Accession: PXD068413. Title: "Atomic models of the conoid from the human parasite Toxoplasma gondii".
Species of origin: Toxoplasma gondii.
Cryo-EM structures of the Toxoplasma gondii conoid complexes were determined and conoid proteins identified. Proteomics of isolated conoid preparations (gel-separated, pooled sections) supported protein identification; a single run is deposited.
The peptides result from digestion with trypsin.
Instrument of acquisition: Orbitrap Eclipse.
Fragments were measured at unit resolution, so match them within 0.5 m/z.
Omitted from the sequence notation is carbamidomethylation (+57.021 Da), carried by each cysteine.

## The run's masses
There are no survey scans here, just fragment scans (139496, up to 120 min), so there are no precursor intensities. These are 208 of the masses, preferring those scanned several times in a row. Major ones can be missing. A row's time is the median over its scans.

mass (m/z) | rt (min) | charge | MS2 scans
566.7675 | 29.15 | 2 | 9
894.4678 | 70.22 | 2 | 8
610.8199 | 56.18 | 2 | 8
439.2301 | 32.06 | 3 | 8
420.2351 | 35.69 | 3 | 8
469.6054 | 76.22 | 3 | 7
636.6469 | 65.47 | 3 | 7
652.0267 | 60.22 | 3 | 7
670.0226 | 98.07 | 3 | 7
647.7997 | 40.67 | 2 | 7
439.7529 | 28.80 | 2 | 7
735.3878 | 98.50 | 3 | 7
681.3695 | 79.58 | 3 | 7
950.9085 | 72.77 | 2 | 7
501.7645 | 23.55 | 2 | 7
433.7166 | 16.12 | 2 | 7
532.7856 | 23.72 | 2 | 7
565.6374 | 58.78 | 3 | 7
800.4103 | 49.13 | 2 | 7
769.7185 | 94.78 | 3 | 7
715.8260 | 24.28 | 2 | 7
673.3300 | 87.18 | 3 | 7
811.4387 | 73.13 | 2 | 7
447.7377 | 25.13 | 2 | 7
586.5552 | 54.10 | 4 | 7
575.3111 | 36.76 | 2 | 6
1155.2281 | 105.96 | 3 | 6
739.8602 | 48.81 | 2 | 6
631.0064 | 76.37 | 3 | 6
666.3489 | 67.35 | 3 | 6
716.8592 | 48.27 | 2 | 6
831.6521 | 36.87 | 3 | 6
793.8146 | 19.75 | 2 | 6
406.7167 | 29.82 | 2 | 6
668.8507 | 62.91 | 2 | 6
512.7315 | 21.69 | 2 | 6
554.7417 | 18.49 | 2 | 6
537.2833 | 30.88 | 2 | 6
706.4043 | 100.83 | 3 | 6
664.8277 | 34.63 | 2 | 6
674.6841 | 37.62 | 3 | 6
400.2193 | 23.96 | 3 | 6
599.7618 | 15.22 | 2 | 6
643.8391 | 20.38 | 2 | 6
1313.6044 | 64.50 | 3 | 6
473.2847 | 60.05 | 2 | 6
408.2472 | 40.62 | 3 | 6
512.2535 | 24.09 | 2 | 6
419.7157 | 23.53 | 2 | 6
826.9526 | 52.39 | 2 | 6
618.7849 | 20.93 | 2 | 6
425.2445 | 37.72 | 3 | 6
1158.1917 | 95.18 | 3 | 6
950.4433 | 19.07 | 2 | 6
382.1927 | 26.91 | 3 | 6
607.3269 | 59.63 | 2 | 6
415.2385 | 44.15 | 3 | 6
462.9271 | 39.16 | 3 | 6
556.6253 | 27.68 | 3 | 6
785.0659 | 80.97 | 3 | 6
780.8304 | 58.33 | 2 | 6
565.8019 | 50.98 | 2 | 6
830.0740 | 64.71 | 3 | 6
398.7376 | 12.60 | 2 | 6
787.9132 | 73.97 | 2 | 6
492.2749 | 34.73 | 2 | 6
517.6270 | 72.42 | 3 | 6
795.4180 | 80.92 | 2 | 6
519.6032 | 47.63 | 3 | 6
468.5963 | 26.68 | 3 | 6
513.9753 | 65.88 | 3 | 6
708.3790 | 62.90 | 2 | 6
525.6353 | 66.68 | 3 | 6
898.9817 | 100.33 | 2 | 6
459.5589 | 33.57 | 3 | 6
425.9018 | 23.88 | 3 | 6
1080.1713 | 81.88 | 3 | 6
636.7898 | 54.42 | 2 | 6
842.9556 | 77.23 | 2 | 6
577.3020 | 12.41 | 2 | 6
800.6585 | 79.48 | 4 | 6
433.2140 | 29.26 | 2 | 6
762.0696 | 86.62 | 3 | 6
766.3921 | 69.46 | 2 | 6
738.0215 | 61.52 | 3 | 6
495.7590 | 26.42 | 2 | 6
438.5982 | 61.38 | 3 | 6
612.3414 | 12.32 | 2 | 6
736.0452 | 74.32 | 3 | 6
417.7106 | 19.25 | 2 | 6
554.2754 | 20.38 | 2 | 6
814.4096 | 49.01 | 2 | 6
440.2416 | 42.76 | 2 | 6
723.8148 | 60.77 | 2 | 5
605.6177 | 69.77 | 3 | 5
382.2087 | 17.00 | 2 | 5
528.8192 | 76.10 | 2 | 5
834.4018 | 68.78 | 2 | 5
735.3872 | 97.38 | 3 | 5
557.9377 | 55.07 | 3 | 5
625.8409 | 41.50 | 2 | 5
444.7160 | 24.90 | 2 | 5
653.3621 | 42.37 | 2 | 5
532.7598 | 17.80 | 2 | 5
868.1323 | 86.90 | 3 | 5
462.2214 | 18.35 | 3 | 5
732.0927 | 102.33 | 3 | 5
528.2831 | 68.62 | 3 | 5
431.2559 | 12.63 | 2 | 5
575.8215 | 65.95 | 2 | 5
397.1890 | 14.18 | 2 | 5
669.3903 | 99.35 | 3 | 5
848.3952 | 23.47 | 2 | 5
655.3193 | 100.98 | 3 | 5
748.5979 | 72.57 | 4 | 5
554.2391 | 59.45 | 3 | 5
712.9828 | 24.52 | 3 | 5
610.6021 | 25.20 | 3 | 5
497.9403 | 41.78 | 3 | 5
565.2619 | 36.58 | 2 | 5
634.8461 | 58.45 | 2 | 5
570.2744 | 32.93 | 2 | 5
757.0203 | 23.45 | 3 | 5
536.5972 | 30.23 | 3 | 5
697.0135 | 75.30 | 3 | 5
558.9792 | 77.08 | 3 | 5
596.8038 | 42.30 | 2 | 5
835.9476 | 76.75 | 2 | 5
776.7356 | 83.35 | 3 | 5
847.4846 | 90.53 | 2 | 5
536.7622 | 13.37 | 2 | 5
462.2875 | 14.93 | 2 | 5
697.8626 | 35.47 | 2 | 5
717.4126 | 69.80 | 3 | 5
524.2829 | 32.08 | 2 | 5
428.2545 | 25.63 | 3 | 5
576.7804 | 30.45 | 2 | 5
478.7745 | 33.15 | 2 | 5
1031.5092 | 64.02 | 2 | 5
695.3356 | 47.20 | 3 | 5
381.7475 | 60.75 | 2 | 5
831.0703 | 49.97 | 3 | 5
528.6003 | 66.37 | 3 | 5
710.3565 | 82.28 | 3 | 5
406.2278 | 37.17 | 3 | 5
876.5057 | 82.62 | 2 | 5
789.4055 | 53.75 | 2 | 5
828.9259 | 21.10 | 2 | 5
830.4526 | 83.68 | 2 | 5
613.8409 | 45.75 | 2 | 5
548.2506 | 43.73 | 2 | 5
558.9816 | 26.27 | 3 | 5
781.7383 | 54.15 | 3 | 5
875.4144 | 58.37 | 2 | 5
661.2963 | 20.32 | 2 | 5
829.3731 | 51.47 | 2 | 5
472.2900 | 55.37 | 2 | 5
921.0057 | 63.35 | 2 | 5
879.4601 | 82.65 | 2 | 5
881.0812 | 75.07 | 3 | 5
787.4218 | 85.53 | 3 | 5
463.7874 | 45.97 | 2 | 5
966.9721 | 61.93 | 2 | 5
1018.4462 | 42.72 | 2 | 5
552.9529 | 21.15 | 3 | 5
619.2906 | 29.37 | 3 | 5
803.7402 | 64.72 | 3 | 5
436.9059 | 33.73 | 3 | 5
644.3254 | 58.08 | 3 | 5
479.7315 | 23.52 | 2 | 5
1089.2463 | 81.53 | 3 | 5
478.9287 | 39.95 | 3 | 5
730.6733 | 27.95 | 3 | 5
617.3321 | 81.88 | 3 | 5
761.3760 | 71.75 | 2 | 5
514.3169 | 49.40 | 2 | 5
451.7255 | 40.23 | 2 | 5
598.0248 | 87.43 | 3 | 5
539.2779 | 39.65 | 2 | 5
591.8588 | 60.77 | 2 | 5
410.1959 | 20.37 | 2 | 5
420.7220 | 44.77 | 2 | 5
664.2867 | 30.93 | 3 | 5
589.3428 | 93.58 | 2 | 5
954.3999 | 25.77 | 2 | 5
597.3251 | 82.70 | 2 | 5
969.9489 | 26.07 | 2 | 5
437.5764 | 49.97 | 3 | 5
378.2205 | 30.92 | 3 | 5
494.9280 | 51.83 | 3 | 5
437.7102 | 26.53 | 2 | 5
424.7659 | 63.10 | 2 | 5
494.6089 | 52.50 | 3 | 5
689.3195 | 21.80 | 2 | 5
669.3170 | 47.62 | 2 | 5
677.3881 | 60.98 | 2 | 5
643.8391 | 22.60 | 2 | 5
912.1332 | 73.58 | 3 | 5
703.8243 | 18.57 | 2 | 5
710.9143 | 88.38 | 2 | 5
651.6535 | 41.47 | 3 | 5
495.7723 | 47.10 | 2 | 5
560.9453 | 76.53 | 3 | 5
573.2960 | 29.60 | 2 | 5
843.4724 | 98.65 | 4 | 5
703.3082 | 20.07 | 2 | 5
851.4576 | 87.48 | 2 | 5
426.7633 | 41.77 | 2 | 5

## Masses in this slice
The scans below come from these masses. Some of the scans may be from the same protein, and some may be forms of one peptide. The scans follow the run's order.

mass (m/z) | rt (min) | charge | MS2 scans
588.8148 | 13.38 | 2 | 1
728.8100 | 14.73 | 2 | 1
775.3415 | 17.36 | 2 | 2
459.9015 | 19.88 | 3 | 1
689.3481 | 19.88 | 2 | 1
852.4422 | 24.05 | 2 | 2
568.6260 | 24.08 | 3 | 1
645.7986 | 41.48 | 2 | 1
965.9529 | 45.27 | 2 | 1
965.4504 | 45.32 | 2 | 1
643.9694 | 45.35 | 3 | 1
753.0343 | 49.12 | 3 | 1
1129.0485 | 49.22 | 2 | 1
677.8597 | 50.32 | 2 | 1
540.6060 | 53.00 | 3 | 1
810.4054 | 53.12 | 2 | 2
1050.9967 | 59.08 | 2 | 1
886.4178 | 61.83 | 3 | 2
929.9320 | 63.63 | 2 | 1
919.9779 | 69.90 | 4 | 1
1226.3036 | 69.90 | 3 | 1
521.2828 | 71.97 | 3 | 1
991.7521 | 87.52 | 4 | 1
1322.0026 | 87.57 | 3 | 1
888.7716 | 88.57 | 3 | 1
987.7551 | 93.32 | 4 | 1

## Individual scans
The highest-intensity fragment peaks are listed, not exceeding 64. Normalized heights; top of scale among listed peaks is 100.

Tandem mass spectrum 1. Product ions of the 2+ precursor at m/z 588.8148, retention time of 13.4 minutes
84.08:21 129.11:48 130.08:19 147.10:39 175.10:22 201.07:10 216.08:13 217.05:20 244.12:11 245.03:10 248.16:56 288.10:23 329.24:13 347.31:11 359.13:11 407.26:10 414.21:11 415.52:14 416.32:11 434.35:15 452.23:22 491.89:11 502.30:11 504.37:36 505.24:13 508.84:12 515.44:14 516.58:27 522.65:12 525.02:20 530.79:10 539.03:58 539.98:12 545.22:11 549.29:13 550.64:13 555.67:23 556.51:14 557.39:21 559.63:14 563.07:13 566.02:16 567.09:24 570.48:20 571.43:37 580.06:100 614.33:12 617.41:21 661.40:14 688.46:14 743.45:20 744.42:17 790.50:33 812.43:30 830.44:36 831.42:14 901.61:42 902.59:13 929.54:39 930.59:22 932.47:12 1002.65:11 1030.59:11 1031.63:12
Candidates, best first: {"ARETGVESVTK": "98%"}
From: NLI interacting factor family phosphatase (TGRH88_036460, A0A7J6K769)
Peak assignments: 147.10 -> y1; 248.16 -> y2; 347.31 -> y3; 434.35 -> y4; 515.44 -> b5; 614.33 -> b6; 743.45 -> b7; 830.44 -> b8; 929.54 -> b9; 1030.59 -> b10; 129.11 -> y1-H2O; 932.47 -> y9-NH3; 812.43 -> b8-H2O; 329.24 -> a3 or y3-H2O; 580.06 -> precursor-H2O²⁺; 831.42 -> b8 iso1; 930.59 -> b9 iso1

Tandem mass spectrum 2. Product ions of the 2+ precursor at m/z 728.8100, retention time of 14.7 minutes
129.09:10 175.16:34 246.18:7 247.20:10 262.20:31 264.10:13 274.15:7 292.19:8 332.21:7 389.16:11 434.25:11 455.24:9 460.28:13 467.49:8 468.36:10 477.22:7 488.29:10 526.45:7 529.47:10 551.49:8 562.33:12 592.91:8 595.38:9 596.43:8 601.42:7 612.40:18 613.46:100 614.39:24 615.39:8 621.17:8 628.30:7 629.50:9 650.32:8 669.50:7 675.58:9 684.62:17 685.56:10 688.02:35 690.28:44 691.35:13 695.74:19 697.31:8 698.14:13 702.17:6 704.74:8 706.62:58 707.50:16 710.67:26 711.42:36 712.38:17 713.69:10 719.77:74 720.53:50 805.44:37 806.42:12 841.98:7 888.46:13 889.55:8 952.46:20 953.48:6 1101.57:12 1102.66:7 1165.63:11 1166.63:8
Candidates, best first: {"QYGGVM[Oxidation]N[Deamidated]GAQGDSR": "95%"}
From: NLI interacting factor family phosphatase (TGRH88_036460, A0A7J6K769)
Peak assignments: 175.16 -> y1; 262.20 -> y2; 434.25 -> y4; 562.33 -> y5; 690.28 -> y7; 805.44 -> y8; 952.46 -> y9; 526.45 -> y10²⁺; 1165.63 -> y12; 292.19 -> b2; 274.15 -> b2-H2O; 332.21 -> b3-NH3; 389.16 -> b4-NH3; 488.29 -> b5-NH3; 264.10 -> a2; 719.77 -> precursor-H2O²⁺; 691.35 -> y7 iso1; 806.42 -> y8 iso1; 953.48 -> y9 iso1; 1166.63 -> y12 iso1

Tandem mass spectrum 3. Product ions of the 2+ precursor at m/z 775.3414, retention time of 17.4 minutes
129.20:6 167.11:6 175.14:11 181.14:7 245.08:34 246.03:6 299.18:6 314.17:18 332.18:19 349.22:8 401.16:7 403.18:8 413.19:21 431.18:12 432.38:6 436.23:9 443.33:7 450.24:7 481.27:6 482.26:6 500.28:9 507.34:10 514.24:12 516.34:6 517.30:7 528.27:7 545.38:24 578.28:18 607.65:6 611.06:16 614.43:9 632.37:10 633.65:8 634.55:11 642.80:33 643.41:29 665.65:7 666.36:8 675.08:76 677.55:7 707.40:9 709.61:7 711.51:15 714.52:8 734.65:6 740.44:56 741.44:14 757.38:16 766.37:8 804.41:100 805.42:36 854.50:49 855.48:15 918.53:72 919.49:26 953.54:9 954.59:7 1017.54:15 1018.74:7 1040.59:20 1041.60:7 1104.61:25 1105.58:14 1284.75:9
Candidates, best first: {"NSPM[Oxidation]SVNPEAAM[Oxidation]NR": "99%"}
From: NLI interacting factor family phosphatase (TGRH88_036460, A0A7J6K769)
Peak assignments: 175.14 -> y1; 436.23 -> y3; 507.34 -> y4; 578.28 -> y5; 707.40 -> y6; 804.41 -> y7; 918.53 -> y8; 1017.54 -> y9; 1104.61 -> y10; 675.08 -> y12²⁺; 299.18 -> b3; 632.37 -> b6; 500.28 -> y9-H2O²⁺; 516.34 -> b5-NH3; 614.43 -> b6-H2O; 766.37 -> precursor-H2O²⁺; 805.42 -> y7 iso1; 919.49 -> y8 iso1; 1105.58 -> y10 iso1

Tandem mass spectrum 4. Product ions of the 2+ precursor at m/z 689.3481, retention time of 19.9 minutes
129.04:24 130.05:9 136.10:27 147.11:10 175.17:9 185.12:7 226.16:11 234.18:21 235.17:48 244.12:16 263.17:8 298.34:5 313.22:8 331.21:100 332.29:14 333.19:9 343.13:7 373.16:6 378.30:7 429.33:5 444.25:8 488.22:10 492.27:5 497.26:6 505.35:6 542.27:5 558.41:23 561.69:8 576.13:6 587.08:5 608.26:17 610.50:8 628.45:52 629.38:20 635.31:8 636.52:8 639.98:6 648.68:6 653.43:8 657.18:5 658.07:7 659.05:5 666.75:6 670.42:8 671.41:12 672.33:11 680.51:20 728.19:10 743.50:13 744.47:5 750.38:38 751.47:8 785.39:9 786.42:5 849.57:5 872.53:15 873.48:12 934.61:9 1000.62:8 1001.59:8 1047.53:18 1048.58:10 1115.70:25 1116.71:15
Candidates, best first: {"YVDKEDPSLPSK": "99%"}
From: NLI interacting factor family phosphatase (TGRH88_036460, A0A7J6K769)
Peak assignments: 147.11 -> y1; 234.18 -> y2; 331.21 -> y3; 444.25 -> y4; 628.45 -> y6; 743.50 -> y7; 872.53 -> y8; 1000.62 -> y9; 1115.70 -> y10; 558.41 -> y10²⁺; 263.17 -> b2; 378.30 -> b3; 635.31 -> b5; 750.38 -> b6; 1047.53 -> b9; 313.22 -> y3-H2O; 610.50 -> y6-H2O; 488.22 -> b4-H2O; 235.17 -> a2; 680.51 -> precursor-H2O²⁺; 629.38 -> y6 iso1; 744.47 -> y7 iso1; 751.47 -> b6 iso1; 1048.58 -> b9 iso1; 1116.71 -> y10 iso1

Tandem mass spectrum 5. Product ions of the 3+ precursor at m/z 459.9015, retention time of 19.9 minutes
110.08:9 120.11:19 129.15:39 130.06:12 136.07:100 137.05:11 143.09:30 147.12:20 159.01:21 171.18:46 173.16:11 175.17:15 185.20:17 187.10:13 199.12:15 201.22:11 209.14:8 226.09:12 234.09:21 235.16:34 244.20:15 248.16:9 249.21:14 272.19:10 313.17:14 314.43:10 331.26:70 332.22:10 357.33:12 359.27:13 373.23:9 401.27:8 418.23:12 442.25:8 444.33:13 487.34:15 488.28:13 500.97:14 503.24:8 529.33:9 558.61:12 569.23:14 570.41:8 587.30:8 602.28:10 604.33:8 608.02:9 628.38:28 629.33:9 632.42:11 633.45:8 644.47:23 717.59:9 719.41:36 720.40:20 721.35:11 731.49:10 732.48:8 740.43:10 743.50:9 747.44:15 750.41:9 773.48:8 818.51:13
Same neutral mass as scan 4, in a different charge state and at about the same time. The peaks in common include scan 4's b6, y1, y2, y3, y4, y6, y7 and y10²⁺.
Candidates, best first: {"YVDKEDPSLPSK": "99%"}
From: NLI interacting factor family phosphatase (TGRH88_036460, A0A7J6K769)
Peak assignments: 147.12 -> y1; 234.09 -> y2; 331.26 -> y3; 444.33 -> y4; 628.38 -> y6; 743.50 -> y7; 500.97 -> y9²⁺; 558.61 -> y10²⁺; 750.41 -> b6; 129.15 -> y1-H2O; 313.17 -> y3-H2O; 235.16 -> a2; 136.07 -> imm. Y; 629.33 -> y6 iso1

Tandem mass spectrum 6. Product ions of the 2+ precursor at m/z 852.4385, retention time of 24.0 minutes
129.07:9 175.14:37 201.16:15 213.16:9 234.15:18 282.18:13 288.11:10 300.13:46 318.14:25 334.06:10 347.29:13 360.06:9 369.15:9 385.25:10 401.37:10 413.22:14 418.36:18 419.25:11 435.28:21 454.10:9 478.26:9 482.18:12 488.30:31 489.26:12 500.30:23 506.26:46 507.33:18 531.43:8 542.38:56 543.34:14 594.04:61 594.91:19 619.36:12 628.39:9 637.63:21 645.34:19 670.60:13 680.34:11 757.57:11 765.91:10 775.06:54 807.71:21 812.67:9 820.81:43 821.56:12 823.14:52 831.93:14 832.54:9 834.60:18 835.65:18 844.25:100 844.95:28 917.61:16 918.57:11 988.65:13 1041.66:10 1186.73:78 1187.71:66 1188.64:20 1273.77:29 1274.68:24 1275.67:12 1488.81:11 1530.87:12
Candidates, best first: {"ETSLSPTACSKPANLK": "99%"}
From: NLI interacting factor family phosphatase (TGRH88_036460, A0A7J6K769)
Peak assignments: 542.38 -> y5; 670.60 -> y6; 757.57 -> y7; 917.61 -> y8; 988.65 -> y9; 1186.73 -> y11; 594.04 -> y11²⁺; 1273.77 -> y12; 637.63 -> y12²⁺; 318.14 -> b3; 129.07 -> y1-H2O; 213.16 -> b2-H2O; 300.13 -> b3-H2O; 413.22 -> b4-H2O; 500.30 -> b5-H2O; 543.34 -> y5 iso1; 918.57 -> y8 iso1; 1187.71 -> y11 iso1; 1274.68 -> y12 iso1

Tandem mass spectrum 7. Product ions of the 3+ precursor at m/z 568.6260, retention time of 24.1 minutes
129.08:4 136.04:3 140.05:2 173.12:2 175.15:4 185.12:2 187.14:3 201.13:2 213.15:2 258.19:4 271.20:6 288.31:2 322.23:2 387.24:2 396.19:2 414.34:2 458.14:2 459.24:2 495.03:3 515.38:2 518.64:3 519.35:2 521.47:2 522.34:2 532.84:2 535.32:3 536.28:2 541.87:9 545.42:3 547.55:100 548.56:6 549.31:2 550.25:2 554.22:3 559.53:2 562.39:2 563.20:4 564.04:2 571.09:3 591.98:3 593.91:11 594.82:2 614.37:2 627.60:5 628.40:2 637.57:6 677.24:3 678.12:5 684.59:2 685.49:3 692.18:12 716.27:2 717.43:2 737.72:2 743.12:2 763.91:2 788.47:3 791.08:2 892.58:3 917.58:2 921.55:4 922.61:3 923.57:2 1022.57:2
Candidates, best first: {"ETSLSPTACSKPANLK": "99%"}
From: NLI interacting factor family phosphatase (TGRH88_036460, A0A7J6K769)
Peak assignments: 495.03 -> y9²⁺; 545.42 -> y10²⁺; 593.91 -> y11²⁺; 637.57 -> y12²⁺; 129.08 -> y1-H2O

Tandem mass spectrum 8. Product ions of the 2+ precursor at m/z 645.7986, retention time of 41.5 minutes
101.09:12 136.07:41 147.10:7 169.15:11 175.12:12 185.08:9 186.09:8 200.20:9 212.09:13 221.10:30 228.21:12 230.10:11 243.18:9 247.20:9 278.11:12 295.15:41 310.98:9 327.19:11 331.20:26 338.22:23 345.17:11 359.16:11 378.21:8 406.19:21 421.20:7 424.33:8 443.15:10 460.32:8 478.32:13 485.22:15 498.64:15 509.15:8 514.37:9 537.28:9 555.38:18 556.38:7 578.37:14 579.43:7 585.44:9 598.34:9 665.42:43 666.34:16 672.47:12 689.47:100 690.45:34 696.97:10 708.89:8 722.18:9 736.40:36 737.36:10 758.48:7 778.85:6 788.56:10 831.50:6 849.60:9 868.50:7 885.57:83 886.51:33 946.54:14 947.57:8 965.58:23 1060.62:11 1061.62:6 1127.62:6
Candidates, best first: {"ETGGPLASGCWR": "99%"}
From: NLI interacting factor family phosphatase (TGRH88_036460, A0A7J6K769)
Peak assignments: 175.12 -> y1; 578.37 -> y4; 665.42 -> y5; 736.40 -> y6; 849.60 -> y7; 946.54 -> y8; 1060.62 -> y10; 345.17 -> b4; 555.38 -> b6; 831.50 -> y7-H2O; 327.19 -> b4-H2O; 424.33 -> b5-H2O; 537.28 -> b6-H2O; 556.38 -> b6 iso1; 666.34 -> y5 iso1; 737.36 -> y6 iso1; 947.57 -> y8 iso1; 1061.62 -> y10 iso1

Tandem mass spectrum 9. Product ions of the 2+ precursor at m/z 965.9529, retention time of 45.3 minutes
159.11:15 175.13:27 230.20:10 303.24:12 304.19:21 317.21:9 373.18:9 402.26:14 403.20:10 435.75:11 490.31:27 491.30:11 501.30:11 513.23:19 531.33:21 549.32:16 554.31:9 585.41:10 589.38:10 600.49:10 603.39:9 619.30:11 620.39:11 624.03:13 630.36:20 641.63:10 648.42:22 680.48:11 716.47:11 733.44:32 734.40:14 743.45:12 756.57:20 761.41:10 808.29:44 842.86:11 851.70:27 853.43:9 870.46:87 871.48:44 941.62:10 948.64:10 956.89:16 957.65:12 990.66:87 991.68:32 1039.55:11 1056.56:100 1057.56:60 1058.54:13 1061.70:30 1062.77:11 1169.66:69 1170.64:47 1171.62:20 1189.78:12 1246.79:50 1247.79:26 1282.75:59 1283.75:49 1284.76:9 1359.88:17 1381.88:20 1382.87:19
Candidates, best first: {"SASSSEVLLWHNEGEER picked at isotope +1": "99%"}
From: NLI interacting factor family phosphatase (TGRH88_036460, A0A7J6K769)
Peak assignments: 175.13 -> y1; 304.19 -> y2; 490.31 -> y4; 619.30 -> y5; 733.44 -> y6; 870.46 -> y7; 1056.56 -> y8; 1169.66 -> y9; 585.41 -> y9²⁺; 1282.75 -> y10; 1381.88 -> y11; 549.32 -> b6; 648.42 -> b7; 761.41 -> b8; 716.47 -> y6-NH3; 853.43 -> y7-NH3; 1039.55 -> y8-NH3; 402.26 -> b5-H2O; 531.33 -> b6-H2O; 630.36 -> b7-H2O; 743.45 -> b8-H2O; 620.39 -> a7; 491.30 -> y4 iso1; 734.40 -> y6 iso1; 871.48 -> y7 iso1; 1057.56 -> y8 iso1; 1170.64 -> y9 iso1; 1283.75 -> y10 iso1; 1382.87 -> y11 iso1

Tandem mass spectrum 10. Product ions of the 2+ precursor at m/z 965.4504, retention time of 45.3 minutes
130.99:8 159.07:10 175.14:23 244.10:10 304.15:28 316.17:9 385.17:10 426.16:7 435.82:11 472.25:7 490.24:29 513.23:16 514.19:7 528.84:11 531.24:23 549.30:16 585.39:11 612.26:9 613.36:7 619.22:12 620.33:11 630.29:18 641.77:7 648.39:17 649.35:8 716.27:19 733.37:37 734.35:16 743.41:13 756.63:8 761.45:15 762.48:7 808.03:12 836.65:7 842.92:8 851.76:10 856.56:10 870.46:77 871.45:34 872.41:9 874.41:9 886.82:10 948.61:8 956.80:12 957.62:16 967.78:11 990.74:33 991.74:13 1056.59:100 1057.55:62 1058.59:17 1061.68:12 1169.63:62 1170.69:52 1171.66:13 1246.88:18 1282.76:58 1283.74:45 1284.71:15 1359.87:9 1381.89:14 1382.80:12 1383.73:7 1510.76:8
Candidates, best first: {"SASSSEVLLWHNEGEER": "99%"}
From: NLI interacting factor family phosphatase (TGRH88_036460, A0A7J6K769)
Peak assignments: 175.14 -> y1; 304.15 -> y2; 490.24 -> y4; 619.22 -> y5; 733.37 -> y6; 870.46 -> y7; 1056.59 -> y8; 528.84 -> y8²⁺; 1169.63 -> y9; 585.39 -> y9²⁺; 1282.76 -> y10; 641.77 -> y10²⁺; 1381.89 -> y11; 1510.76 -> y12; 842.92 -> y14²⁺; 886.82 -> y15²⁺; 549.30 -> b6; 648.39 -> b7; 761.45 -> b8; 874.41 -> b9; 472.25 -> y4-H2O; 716.27 -> y6-NH3; 531.24 -> b6-H2O; 630.29 -> b7-H2O; 743.41 -> b8-H2O; 856.56 -> b9-H2O; 956.80 -> precursor-H2O²⁺; 649.35 -> b7 iso1; 734.35 -> y6 iso1; 762.48 -> b8 iso1; 871.45 -> y7 iso1; 1057.55 -> y8 iso1; 1170.69 -> y9 iso1; 1283.74 -> y10 iso1; 1382.80 -> y11 iso1

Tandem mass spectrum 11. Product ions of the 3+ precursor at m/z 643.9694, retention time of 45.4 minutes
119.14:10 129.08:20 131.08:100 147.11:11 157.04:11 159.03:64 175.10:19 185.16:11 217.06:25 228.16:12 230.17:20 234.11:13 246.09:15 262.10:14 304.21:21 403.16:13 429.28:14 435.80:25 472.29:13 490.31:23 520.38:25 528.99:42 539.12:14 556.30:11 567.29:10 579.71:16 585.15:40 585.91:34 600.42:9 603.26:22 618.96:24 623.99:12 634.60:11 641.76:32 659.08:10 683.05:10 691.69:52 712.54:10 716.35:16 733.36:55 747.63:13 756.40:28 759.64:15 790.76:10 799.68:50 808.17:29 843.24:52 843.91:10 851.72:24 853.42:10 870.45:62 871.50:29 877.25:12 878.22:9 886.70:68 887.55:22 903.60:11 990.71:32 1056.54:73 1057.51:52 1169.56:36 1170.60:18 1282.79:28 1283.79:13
Same neutral mass as scan 10, in a different charge state and at about the same time. Recurring here: that scan's y8, y8²⁺, y9, y9²⁺, y10, y10²⁺, y14²⁺ and y15²⁺.
Candidates, best first: {"SASSSEVLLWHNEGEER": "99%"}
From: NLI interacting factor family phosphatase (TGRH88_036460, A0A7J6K769)
Peak assignments: 175.10 -> y1; 304.21 -> y2; 490.31 -> y4; 733.36 -> y6; 870.45 -> y7; 435.80 -> y7²⁺; 1056.54 -> y8; 528.99 -> y8²⁺; 1169.56 -> y9; 585.15 -> y9²⁺; 1282.79 -> y10; 641.76 -> y10²⁺; 691.69 -> y11²⁺; 799.68 -> y13²⁺; 843.24 -> y14²⁺; 886.70 -> y15²⁺; 246.09 -> b3; 472.29 -> y4-H2O; 716.35 -> y6-NH3; 853.42 -> y7-NH3; 228.16 -> b3-H2O; 131.08 -> a2; 871.50 -> y7 iso1; 1057.51 -> y8 iso1; 1170.60 -> y9 iso1; 1283.79 -> y10 iso1

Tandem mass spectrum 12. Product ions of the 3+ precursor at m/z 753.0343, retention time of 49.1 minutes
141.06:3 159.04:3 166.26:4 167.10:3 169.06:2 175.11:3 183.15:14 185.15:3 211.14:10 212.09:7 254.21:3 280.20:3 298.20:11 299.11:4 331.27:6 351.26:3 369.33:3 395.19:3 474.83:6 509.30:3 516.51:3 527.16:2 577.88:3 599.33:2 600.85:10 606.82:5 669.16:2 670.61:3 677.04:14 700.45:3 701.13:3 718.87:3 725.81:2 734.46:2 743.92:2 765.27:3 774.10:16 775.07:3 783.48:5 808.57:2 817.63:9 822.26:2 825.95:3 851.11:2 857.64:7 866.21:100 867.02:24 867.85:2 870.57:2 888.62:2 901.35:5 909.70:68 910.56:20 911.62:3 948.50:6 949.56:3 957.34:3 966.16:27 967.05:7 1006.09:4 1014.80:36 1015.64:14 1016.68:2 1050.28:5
Candidates, best first: {"ASAPLSPSPLSSVDCGPSTDRR": "99%"}
From: NLI interacting factor family phosphatase (TGRH88_036460, A0A7J6K769)
Peak assignments: 175.11 -> y1; 331.27 -> y2; 948.50 -> y8; 774.10 -> y14²⁺; 817.63 -> y15²⁺; 866.21 -> y16²⁺; 909.70 -> y17²⁺; 966.16 -> y18²⁺; 1014.80 -> y19²⁺; 677.04 -> y19³⁺; 159.04 -> b2; 527.16 -> b6; 600.85 -> y17-H2O³⁺; 141.06 -> b2-H2O; 509.30 -> b6-H2O; 949.56 -> y8 iso1

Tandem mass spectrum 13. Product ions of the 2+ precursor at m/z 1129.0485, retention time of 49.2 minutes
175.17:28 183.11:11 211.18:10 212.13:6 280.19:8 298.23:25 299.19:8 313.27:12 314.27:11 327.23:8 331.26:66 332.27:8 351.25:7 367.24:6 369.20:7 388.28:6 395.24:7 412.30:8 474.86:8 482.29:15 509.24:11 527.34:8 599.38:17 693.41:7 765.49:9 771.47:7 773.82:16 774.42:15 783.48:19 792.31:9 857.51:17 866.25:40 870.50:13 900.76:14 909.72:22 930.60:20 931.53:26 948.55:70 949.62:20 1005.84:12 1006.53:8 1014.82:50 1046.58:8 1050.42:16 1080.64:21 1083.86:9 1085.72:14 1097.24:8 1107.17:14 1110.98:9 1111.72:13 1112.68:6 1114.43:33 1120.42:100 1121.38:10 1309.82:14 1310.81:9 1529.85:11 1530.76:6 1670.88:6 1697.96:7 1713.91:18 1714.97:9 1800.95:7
Same neutral mass as scan 12, at another charge and at about the same time. Shared peaks include scan 12's b6, y1, y2, y8, y14²⁺, y16²⁺, y17²⁺ and y19²⁺.
Candidates, best first: {"ASAPLSPSPLSSVDCGPSTDRR": "90%"}
From: NLI interacting factor family phosphatase (TGRH88_036460, A0A7J6K769)
Peak assignments: 175.17 -> y1; 331.26 -> y2; 948.55 -> y8; 773.82 -> y14²⁺; 866.25 -> y16²⁺; 909.72 -> y17²⁺; 1014.82 -> y19²⁺; 1050.42 -> y20²⁺; 327.23 -> b4; 527.34 -> b6; 1309.82 -> b14; 313.27 -> y2-H2O; 771.47 -> y7-NH3; 930.60 -> y8-H2O; 931.53 -> y8-NH3; 1046.58 -> y9-NH3; 1529.85 -> y14-NH3; 1713.91 -> y16-NH3; 1800.95 -> y17-NH3; 509.24 -> b6-H2O; 693.41 -> b8-H2O; 412.30 -> a5; 1120.42 -> precursor-H2O²⁺; 949.62 -> y8 iso1; 1310.81 -> b14 iso1; 1530.76 -> y14-NH3 iso1; 1714.97 -> y16-NH3 iso1

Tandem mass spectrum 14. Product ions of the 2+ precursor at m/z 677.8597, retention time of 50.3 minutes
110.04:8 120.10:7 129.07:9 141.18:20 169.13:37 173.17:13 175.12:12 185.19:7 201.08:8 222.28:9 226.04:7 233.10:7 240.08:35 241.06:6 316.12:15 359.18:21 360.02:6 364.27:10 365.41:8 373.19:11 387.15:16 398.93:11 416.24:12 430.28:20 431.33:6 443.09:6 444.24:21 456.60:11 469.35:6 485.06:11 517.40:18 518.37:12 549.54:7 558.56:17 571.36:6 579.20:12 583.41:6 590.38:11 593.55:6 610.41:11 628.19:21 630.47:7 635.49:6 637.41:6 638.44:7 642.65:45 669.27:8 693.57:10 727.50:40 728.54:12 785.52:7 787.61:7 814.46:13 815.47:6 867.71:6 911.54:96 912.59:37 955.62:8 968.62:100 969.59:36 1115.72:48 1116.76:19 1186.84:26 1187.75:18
Candidates, best first: {"APAFGPSPLSPASR": "99%"}
From: NLI interacting factor family phosphatase (TGRH88_036460, A0A7J6K769)
Peak assignments: 175.12 -> y1; 430.28 -> y4; 517.40 -> y5; 630.47 -> y6; 727.50 -> y7; 364.27 -> y7²⁺; 814.46 -> y8; 911.54 -> y9; 456.60 -> y9²⁺; 968.62 -> y10; 485.06 -> y10²⁺; 1115.72 -> y11; 558.56 -> y11²⁺; 1186.84 -> y12; 642.65 -> y13²⁺; 169.13 -> b2; 240.08 -> b3; 387.15 -> b4; 444.24 -> b5; 628.19 -> b7; 316.12 -> y3-NH3; 398.93 -> y8-H2O²⁺; 222.28 -> b3-H2O; 610.41 -> b7-H2O; 141.18 -> a2; 359.18 -> a4; 416.24 -> a5; 120.10 -> imm. F; 431.33 -> y4 iso1; 728.54 -> y7 iso1; 815.47 -> y8 iso1; 912.59 -> y9 iso1; 969.59 -> y10 iso1; 1116.76 -> y11 iso1; 1187.75 -> y12 iso1

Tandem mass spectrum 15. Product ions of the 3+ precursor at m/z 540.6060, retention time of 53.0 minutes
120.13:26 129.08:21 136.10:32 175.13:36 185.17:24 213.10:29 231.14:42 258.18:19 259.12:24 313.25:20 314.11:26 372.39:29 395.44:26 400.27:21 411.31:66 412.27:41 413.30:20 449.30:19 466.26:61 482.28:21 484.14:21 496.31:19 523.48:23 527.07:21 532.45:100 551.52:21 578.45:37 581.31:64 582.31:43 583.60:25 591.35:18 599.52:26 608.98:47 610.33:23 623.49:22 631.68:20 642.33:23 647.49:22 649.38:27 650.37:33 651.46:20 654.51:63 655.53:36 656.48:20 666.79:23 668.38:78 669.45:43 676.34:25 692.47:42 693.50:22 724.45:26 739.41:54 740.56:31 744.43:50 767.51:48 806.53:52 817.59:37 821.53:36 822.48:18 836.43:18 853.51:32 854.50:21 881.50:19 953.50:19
Candidates, best first: {"LPSEVAGLNASDQYR": "99%"}
From: NLI interacting factor family phosphatase (TGRH88_036460, A0A7J6K769)
Peak assignments: 175.13 -> y1; 466.26 -> y3; 581.31 -> y4; 668.38 -> y5; 739.41 -> y6; 853.51 -> y7; 484.14 -> y8²⁺; 654.51 -> b7; 767.51 -> b8; 881.50 -> b9; 449.30 -> y3-NH3; 836.43 -> y7-NH3; 136.10 -> imm. Y; 669.45 -> y5 iso1; 740.56 -> y6 iso1; 854.50 -> y7 iso1

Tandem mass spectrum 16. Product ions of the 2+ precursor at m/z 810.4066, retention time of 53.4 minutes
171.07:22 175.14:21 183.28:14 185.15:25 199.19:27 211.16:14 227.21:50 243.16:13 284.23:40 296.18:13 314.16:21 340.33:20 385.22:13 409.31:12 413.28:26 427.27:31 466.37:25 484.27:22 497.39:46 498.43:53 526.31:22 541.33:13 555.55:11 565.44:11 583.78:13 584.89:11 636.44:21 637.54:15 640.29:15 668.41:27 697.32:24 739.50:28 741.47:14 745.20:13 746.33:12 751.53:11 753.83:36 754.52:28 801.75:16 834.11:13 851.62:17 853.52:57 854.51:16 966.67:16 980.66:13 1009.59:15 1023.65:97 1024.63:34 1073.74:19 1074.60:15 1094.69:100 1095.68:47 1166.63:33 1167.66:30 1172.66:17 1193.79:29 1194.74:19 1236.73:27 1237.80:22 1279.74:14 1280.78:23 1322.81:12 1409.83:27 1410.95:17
Same neutral mass as scan 15, in a different charge state and at about the same time. The peaks in common include scan 15's y1, y3, y5, y6 and y7.
Candidates, best first: {"LPSEVAGLNASDQYR": "99%"}
From: NLI interacting factor family phosphatase (TGRH88_036460, A0A7J6K769)
Peak assignments: 175.14 -> y1; 466.37 -> y3; 668.41 -> y5; 739.50 -> y6; 853.52 -> y7; 966.67 -> y8; 1023.65 -> y9; 1094.69 -> y10; 1193.79 -> y11; 1322.81 -> y12; 1409.83 -> y13; 753.83 -> y14²⁺; 211.16 -> b2; 427.27 -> b4; 526.31 -> b5; 409.31 -> b4-H2O; 636.44 -> b7-H2O; 183.28 -> a2; 498.43 -> a5; 801.75 -> precursor-H2O²⁺; 854.51 -> y7 iso1; 1024.63 -> y9 iso1; 1095.68 -> y10 iso1; 1194.74 -> y11 iso1; 1410.95 -> y13 iso1

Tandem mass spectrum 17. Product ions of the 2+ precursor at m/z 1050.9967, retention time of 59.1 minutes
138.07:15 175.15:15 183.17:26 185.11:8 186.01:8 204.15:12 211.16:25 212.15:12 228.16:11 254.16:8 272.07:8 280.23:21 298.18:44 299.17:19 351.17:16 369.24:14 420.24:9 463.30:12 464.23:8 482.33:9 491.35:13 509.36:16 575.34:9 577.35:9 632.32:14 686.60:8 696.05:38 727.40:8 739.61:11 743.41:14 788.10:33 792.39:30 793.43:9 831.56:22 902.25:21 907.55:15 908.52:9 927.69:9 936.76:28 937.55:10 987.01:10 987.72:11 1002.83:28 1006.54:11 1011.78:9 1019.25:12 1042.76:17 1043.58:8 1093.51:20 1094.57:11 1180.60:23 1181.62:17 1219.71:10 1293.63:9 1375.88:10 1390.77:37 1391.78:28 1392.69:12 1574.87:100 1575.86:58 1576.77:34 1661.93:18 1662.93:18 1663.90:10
Relative to scan 12, the neutral mass is about 156.10 Da lighter. Recurring here: that scan's y1. Shifted by that mass, divided by the ion's charge: that scan's y8 to 792.39 (y7 here), y14²⁺ to 696.05 (y13²⁺ here), y15²⁺ to 739.61 (y14²⁺ here), y16²⁺ to 788.10 (y15²⁺ here), y17²⁺ to 831.56 (y16²⁺ here).
Candidates, best first: {"ASAPLSPSPLSSVDCGPSTDR": "99%"}
From: NLI interacting factor family phosphatase (TGRH88_036460, A0A7J6K769)
Peak assignments: 175.15 -> y1; 575.34 -> y5; 632.32 -> y6; 792.39 -> y7; 907.55 -> y8; 1006.54 -> y9; 1093.51 -> y10; 1180.60 -> y11; 1293.63 -> y12; 1390.77 -> y13; 696.05 -> y13²⁺; 739.61 -> y14²⁺; 1574.87 -> y15; 788.10 -> y15²⁺; 1661.93 -> y16; 831.56 -> y16²⁺; 936.76 -> y18²⁺; 927.69 -> y18-H2O²⁺; 509.36 -> b6-H2O; 793.43 -> y7 iso1; 908.52 -> y8 iso1; 1094.57 -> y10 iso1; 1181.62 -> y11 iso1; 1391.78 -> y13 iso1; 1575.86 -> y15 iso1; 1662.93 -> y16 iso1

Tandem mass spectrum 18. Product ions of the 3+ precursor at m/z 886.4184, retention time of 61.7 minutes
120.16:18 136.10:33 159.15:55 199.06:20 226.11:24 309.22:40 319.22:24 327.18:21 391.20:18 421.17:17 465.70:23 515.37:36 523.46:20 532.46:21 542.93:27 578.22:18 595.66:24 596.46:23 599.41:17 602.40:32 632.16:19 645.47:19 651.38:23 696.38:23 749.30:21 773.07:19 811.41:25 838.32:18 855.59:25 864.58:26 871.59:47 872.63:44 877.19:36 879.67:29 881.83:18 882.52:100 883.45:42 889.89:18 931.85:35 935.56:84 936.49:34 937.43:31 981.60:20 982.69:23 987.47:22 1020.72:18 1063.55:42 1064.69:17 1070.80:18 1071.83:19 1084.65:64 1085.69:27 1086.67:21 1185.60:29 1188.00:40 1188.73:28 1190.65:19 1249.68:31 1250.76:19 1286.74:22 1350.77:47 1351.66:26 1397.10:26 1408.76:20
Candidates, best first: {"TPPVGGAACAPQTVTWQGEM[Oxidation]SPVSGR": "90%"}
From: NLI interacting factor family phosphatase (TGRH88_036460, A0A7J6K769)
Peak assignments: 319.22 -> y3; 515.37 -> y5; 602.40 -> y6; 935.56 -> y9; 1063.55 -> y10; 532.46 -> y10²⁺; 1249.68 -> y11; 1350.77 -> y12; 199.06 -> b2; 651.38 -> b8; 811.41 -> b9; 882.52 -> b10; 1408.76 -> b15; 879.67 -> y16-H2O²⁺; 864.58 -> b10-H2O; 1190.65 -> b13-H2O; 645.47 -> b14-H2O²⁺; 159.15 -> imm. W; 883.45 -> b10 iso1; 936.49 -> y9 iso1; 1064.69 -> y10 iso1; 1250.76 -> y11 iso1; 1351.66 -> y12 iso1

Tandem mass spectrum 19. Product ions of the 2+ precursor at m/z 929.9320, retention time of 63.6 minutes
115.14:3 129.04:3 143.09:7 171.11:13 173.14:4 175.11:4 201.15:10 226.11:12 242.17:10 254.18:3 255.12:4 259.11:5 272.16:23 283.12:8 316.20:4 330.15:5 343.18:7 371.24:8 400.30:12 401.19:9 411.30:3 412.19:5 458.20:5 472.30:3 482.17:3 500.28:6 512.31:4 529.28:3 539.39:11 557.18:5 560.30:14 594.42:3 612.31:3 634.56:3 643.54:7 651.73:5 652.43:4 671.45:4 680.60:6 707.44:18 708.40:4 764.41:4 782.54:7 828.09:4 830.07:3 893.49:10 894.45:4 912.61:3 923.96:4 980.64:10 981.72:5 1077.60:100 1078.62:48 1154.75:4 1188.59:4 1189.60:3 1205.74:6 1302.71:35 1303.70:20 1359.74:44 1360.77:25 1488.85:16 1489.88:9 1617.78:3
Candidates, best first: {"VAAEEGPQPSWFCGAPR": "99%"}
From: NLI interacting factor family phosphatase (TGRH88_036460, A0A7J6K769)
Peak assignments: 175.11 -> y1; 272.16 -> y2; 400.30 -> y4; 560.30 -> y5; 707.44 -> y6; 893.49 -> y7; 980.64 -> y8; 1077.60 -> y9; 1205.74 -> y10; 1302.71 -> y11; 1359.74 -> y12; 680.60 -> y12²⁺; 1488.85 -> y13; 1617.78 -> y14; 171.11 -> b2; 242.17 -> b3; 371.24 -> b4; 500.28 -> b5; 782.54 -> b8; 254.18 -> y2-H2O; 1188.59 -> y10-NH3; 764.41 -> b8-H2O; 143.09 -> a2; 472.30 -> a5; 529.28 -> a6; 539.39 -> b6-H2O or y9²⁺; 708.40 -> y6 iso1; 894.45 -> y7 iso1; 981.72 -> y8 iso1; 1078.62 -> y9 iso1; 1189.60 -> y10-NH3 iso1; 1303.70 -> y11 iso1; 1360.77 -> y12 iso1; 1489.88 -> y13 iso1

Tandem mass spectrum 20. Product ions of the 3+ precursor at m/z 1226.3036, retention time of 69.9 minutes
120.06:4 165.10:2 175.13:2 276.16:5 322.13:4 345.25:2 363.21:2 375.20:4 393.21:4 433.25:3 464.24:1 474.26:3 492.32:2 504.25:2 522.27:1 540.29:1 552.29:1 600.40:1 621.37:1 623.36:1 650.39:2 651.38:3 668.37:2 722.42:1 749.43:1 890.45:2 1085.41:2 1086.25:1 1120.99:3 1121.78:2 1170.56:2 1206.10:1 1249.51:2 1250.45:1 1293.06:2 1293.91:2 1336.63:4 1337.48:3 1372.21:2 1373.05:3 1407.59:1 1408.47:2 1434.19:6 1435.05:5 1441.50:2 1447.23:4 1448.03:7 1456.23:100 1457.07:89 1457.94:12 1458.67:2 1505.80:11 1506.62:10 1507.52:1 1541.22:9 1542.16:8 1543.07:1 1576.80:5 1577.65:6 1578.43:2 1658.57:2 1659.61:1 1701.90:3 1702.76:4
Candidates, best first: {"FQSYAAVPAASSSAVATTSTPIQRPLASQSTPGSALR": "99%"}
From: NLI interacting factor family phosphatase (TGRH88_036460, A0A7J6K769)
Peak assignments: 1085.41 -> y21²⁺; 1120.99 -> y22²⁺; 1336.63 -> y27²⁺; 1456.23 -> y30²⁺; 1505.80 -> y31²⁺; 1541.22 -> y32²⁺; 1576.80 -> y33²⁺; 276.16 -> b2; 363.21 -> b3; 345.25 -> b3-H2O; 650.39 -> b6-H2O; 651.38 -> b6-NH3

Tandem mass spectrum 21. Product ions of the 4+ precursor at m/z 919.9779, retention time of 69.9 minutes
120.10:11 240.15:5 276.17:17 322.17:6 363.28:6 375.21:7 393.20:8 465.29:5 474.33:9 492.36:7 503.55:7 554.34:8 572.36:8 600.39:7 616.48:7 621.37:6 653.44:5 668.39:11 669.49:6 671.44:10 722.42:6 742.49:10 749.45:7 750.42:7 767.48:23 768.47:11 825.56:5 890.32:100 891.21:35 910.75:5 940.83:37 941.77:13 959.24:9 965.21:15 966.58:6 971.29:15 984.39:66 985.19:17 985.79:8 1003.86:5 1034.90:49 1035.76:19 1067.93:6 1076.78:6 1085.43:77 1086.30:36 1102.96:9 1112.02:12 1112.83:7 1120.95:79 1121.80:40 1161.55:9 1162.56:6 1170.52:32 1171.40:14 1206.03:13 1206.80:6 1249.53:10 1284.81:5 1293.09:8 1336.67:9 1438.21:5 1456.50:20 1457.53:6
The same neutral mass as scan 20, at another charge and at about the same time. The peaks in common include scan 20's b2, b3, y21²⁺, y22²⁺ and y27²⁺.
Candidates, best first: {"FQSYAAVPAASSSAVATTSTPIQRPLASQSTPGSALR": "99%"}
From: NLI interacting factor family phosphatase (TGRH88_036460, A0A7J6K769)
Peak assignments: 503.55 -> y5; 600.39 -> y6; 1284.81 -> y13; 940.83 -> y18²⁺; 984.39 -> y19²⁺; 1034.90 -> y20²⁺; 1085.43 -> y21²⁺; 1120.95 -> y22²⁺; 1170.52 -> y23²⁺; 1206.03 -> y24²⁺; 1336.67 -> y27²⁺; 971.29 -> y30³⁺; 276.17 -> b2; 363.28 -> b3; 668.39 -> b6; 767.48 -> b7; 749.45 -> b7-H2O; 890.32 -> y17²⁺ or b19-H2O²⁺; 1112.02 -> y22-H2O²⁺ or y22-NH3²⁺; 1161.55 -> y23-H2O²⁺ or y23-NH3²⁺; 1249.53 -> y25²⁺ or b13-H2O; 120.10 -> imm. F; 669.49 -> b6 iso1; 768.47 -> b7 iso1

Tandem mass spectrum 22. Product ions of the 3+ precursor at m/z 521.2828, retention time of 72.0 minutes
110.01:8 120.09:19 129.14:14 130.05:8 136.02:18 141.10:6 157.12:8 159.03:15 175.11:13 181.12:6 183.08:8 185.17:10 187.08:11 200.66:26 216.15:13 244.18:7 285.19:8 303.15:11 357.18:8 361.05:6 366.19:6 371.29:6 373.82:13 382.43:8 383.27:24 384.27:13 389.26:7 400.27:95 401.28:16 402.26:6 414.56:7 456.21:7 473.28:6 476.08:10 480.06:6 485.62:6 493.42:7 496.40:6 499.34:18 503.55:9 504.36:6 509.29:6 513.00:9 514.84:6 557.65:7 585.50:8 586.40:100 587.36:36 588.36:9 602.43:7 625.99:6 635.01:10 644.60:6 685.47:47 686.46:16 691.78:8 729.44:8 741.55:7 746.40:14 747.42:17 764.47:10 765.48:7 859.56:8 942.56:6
Candidates, best first: {"TNSVAFGSLVSVPGAR": "99%"}
From: NLI interacting factor family phosphatase (TGRH88_036460, A0A7J6K769)
Peak assignments: 175.11 -> y1; 400.27 -> y4; 200.66 -> y4²⁺; 499.34 -> y5; 586.40 -> y6; 685.47 -> y7; 942.56 -> y10; 216.15 -> b2; 473.28 -> b5; 764.47 -> b8; 157.12 -> y1-H2O; 456.21 -> b5-NH3; 746.40 -> b8-H2O; 747.42 -> b8-NH3; 373.82 -> b8-H2O²⁺; 285.19 -> b3-H2O or y3-H2O; 303.15 -> b3 or y3; 120.09 -> imm. F; 401.28 -> y4 iso1; 587.36 -> y6 iso1; 686.46 -> y7 iso1

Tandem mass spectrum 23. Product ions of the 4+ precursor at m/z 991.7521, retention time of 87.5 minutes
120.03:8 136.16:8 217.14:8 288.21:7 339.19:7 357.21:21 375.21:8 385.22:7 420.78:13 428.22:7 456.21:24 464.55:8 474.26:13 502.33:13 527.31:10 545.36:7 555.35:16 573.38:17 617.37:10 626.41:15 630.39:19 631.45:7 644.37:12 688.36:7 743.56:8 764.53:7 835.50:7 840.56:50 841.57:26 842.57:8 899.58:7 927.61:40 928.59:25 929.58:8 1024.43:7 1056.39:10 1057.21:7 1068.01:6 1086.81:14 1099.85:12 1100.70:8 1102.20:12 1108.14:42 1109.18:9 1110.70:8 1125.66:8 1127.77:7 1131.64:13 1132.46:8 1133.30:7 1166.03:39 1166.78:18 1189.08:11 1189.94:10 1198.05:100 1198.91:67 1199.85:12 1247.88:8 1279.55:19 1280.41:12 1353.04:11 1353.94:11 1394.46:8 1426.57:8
Candidates, best first: {"TDASVVAPASTLM[Oxidation]FYPVSPRPEAQTGM[Oxidation]SLSPLGAGGLGAK": "99%"}
From: NLI interacting factor family phosphatase (TGRH88_036460, A0A7J6K769)
Peak assignments: 502.33 -> y6; 573.38 -> y7; 630.39 -> y8; 743.56 -> y9; 840.56 -> y10; 420.78 -> y10²⁺; 927.61 -> y11; 464.55 -> y11²⁺; 1127.77 -> y13; 1056.39 -> y22²⁺; 1099.85 -> y23²⁺; 1198.05 -> y25²⁺; 1279.55 -> y26²⁺; 1353.04 -> y27²⁺; 1426.57 -> y28²⁺; 1131.64 -> y34³⁺; 217.14 -> b2; 288.21 -> b3; 375.21 -> b4; 474.26 -> b5; 644.37 -> b7; 899.58 -> b10; 428.22 -> y5-NH3; 1110.70 -> y13-NH3; 357.21 -> b4-H2O; 456.21 -> b5-H2O; 626.41 -> b7-H2O; 545.36 -> a6; 555.35 -> b6-H2O or y7-H2O; 120.03 -> imm. F; 136.16 -> imm. Y; 631.45 -> y8 iso1; 841.57 -> y10 iso1; 928.59 -> y11 iso1

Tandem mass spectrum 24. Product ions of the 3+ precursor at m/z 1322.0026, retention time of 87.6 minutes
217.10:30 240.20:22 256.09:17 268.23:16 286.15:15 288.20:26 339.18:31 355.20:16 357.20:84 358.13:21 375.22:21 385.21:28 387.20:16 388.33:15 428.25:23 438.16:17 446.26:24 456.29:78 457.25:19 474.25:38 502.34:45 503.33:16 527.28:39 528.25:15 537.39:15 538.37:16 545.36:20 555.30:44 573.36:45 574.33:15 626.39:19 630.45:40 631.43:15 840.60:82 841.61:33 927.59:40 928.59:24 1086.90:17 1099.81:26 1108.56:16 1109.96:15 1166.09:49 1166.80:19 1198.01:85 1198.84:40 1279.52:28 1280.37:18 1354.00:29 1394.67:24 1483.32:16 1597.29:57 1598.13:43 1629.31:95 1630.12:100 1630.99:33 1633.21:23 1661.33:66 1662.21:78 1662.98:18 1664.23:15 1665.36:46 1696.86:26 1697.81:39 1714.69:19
Same neutral mass as scan 23, at another charge and at about the same time. Shared peaks include scan 23's b5, y6, y8, y10, y11, y23²⁺, y25²⁺ and y26²⁺.
Candidates, best first: {"TDASVVAPASTLM[Oxidation]FYPVSPRPEAQTGM[Oxidation]SLSPLGAGGLGAK": "90%"}
From: NLI interacting factor family phosphatase (TGRH88_036460, A0A7J6K769)
Peak assignments: 388.33 -> y4; 502.34 -> y6; 630.45 -> y8; 840.60 -> y10; 927.59 -> y11; 1099.81 -> y23²⁺; 1198.01 -> y25²⁺; 1279.52 -> y26²⁺; 1661.33 -> y33²⁺; 217.10 -> b2; 288.20 -> b3; 375.22 -> b4; 474.25 -> b5; 428.25 -> y5-NH3; 357.20 -> b4-H2O; 456.29 -> b5-H2O; 626.39 -> b7-H2O; 446.26 -> a5; 545.36 -> a6; 555.30 -> b6-H2O or y7-H2O; 573.36 -> y7 or b6; 358.13 -> b4-H2O iso1; 457.25 -> b5-H2O iso1; 503.33 -> y6 iso1; 631.43 -> y8 iso1; 841.61 -> y10 iso1; 928.59 -> y11 iso1

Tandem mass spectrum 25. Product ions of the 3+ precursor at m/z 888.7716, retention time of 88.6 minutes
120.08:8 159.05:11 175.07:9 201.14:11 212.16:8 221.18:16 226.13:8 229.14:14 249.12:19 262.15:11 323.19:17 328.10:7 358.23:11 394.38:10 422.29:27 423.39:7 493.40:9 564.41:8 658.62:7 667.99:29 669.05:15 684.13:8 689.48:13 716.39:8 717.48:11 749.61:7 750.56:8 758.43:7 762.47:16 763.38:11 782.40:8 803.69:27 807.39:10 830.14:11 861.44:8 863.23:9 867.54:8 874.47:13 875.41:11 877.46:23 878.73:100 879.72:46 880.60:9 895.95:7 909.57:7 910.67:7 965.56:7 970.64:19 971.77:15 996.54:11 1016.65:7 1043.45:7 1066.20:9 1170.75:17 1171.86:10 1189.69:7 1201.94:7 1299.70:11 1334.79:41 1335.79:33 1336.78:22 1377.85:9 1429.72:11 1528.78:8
Candidates, best first: {"EVEVYFAAPPQVPSCLDSAATAVSR": "90%"}
From: NLI interacting factor family phosphatase (TGRH88_036460, A0A7J6K769)
Peak assignments: 175.07 -> y1; 262.15 -> y2; 762.47 -> y8; 877.46 -> y9; 1334.79 -> y13; 667.99 -> y13²⁺; 717.48 -> y14²⁺; 830.14 -> y16²⁺; 878.73 -> y17²⁺; 229.14 -> b2; 358.23 -> b3; 909.57 -> b8; 212.16 -> b2-NH3; 201.14 -> a2; 120.08 -> imm. F; 1335.79 -> y13 iso1

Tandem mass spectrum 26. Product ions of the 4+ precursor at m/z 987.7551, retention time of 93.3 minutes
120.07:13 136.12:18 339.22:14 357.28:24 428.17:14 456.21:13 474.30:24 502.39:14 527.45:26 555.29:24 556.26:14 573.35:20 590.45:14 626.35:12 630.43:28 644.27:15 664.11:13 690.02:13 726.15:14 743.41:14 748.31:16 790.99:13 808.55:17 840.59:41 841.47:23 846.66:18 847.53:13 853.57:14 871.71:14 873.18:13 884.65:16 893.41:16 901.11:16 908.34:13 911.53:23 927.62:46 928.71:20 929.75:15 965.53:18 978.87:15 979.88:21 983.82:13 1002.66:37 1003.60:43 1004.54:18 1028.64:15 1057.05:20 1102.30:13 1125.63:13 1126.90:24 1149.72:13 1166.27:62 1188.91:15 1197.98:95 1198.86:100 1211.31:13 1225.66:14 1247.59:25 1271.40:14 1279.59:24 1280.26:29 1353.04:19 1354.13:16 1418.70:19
Relative to scan 23, the neutral mass is about 15.99 Da lighter. The peaks in common include that scan's b7, y6, y8, y9, y10, y11, y25²⁺ and y27²⁺. Moved by the same mass, divided by the ion's charge: that scan's y28²⁺ to 1418.70.
Candidates, best first: {"TDASVVAPASTLMFYPVSPRPEAQTGM[Oxidation]SLSPLGAGGLGAK": "65%", "TDASVVAPASTLM[Oxidation]FYPVSPRPEAQTGMSLSPLGAGGLGAK": "25%"}
Too few site-determining ions to place the modification firmly.
From: NLI interacting factor family phosphatase (TGRH88_036460, A0A7J6K769)
Peak assignments under the best match: 502.39 -> y6; 630.43 -> y8; 743.41 -> y9; 840.59 -> y10; 927.62 -> y11; 1197.98 -> y25²⁺; 1353.04 -> y27²⁺; 1418.70 -> y28²⁺; 1102.30 -> y33³⁺; 474.30 -> b5; 644.27 -> b7; 357.28 -> b4-H2O; 456.21 -> b5-H2O; 626.35 -> b7-H2O; 573.35 -> b6 or y7; 120.07 -> imm. F; 136.12 -> imm. Y; 841.47 -> y10 iso1; 928.71 -> y11 iso1

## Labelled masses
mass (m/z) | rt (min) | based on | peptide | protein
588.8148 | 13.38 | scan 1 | ARETGVESVTK | NLI interacting factor family phosphatase (A0A7J6K769)
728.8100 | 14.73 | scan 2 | QYGGVM[Oxidation]N[Deamidated]GAQGDSR | NLI interacting factor family phosphatase (A0A7J6K769)
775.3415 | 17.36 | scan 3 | NSPM[Oxidation]SVNPEAAM[Oxidation]NR | NLI interacting factor family phosphatase (A0A7J6K769)
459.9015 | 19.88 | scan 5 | YVDKEDPSLPSK | NLI interacting factor family phosphatase (A0A7J6K769)
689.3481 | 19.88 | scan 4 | YVDKEDPSLPSK | NLI interacting factor family phosphatase (A0A7J6K769)
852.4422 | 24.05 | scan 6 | ETSLSPTACSKPANLK | NLI interacting factor family phosphatase (A0A7J6K769)
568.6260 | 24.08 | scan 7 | ETSLSPTACSKPANLK | NLI interacting factor family phosphatase (A0A7J6K769)
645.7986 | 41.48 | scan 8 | ETGGPLASGCWR | NLI interacting factor family phosphatase (A0A7J6K769)
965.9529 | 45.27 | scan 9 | SASSSEVLLWHNEGEER picked at isotope +1 | NLI interacting factor family phosphatase (A0A7J6K769)
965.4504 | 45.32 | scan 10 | SASSSEVLLWHNEGEER | NLI interacting factor family phosphatase (A0A7J6K769)
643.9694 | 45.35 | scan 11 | SASSSEVLLWHNEGEER | NLI interacting factor family phosphatase (A0A7J6K769)
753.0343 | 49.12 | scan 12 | ASAPLSPSPLSSVDCGPSTDRR | NLI interacting factor family phosphatase (A0A7J6K769)
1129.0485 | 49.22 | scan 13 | ASAPLSPSPLSSVDCGPSTDRR | NLI interacting factor family phosphatase (A0A7J6K769)
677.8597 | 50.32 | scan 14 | APAFGPSPLSPASR | NLI interacting factor family phosphatase (A0A7J6K769)
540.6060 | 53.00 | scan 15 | LPSEVAGLNASDQYR | NLI interacting factor family phosphatase (A0A7J6K769)
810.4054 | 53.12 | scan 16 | LPSEVAGLNASDQYR | NLI interacting factor family phosphatase (A0A7J6K769)
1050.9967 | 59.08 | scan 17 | ASAPLSPSPLSSVDCGPSTDR | NLI interacting factor family phosphatase (A0A7J6K769)
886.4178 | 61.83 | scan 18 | TPPVGGAACAPQTVTWQGEM[Oxidation]SPVSGR | NLI interacting factor family phosphatase (A0A7J6K769)
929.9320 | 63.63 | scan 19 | VAAEEGPQPSWFCGAPR | NLI interacting factor family phosphatase (A0A7J6K769)
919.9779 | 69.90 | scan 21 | FQSYAAVPAASSSAVATTSTPIQRPLASQSTPGSALR | NLI interacting factor family phosphatase (A0A7J6K769)
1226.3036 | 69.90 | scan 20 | FQSYAAVPAASSSAVATTSTPIQRPLASQSTPGSALR | NLI interacting factor family phosphatase (A0A7J6K769)
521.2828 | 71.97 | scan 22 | TNSVAFGSLVSVPGAR | NLI interacting factor family phosphatase (A0A7J6K769)
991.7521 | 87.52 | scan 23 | TDASVVAPASTLM[Oxidation]FYPVSPRPEAQTGM[Oxidation]SLSPLGAGGLGAK | NLI interacting factor family phosphatase (A0A7J6K769)
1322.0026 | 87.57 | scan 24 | TDASVVAPASTLM[Oxidation]FYPVSPRPEAQTGM[Oxidation]SLSPLGAGGLGAK | NLI interacting factor family phosphatase (A0A7J6K769)
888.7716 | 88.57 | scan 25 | EVEVYFAAPPQVPSCLDSAATAVSR | NLI interacting factor family phosphatase (A0A7J6K769)
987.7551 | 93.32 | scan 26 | TDASVVAPASTLMFYPVSPRPEAQTGM[Oxidation]SLSPLGAGGLGAK (site uncertain) | NLI interacting factor family phosphatase (A0A7J6K769)

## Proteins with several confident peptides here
- Scans 1, 2, 3, 4, 5, 6, 7, 8, 9, 10, 11, 12, 13, 14, 15, 16, 17, 18, 19, 20, 21, 22, 23, 24, 25 and 26: 17 peptides of NLI interacting factor family phosphatase (TGRH88_036460, A0A7J6K769). These scans cover residues 1670-1683, 1730-1746, 1769-1793, 1795-1854, 1904-1919, 1950-2003, 2015-2069, 2080-2101, 2176-2187 and 2203-2235 of its 2253 residues.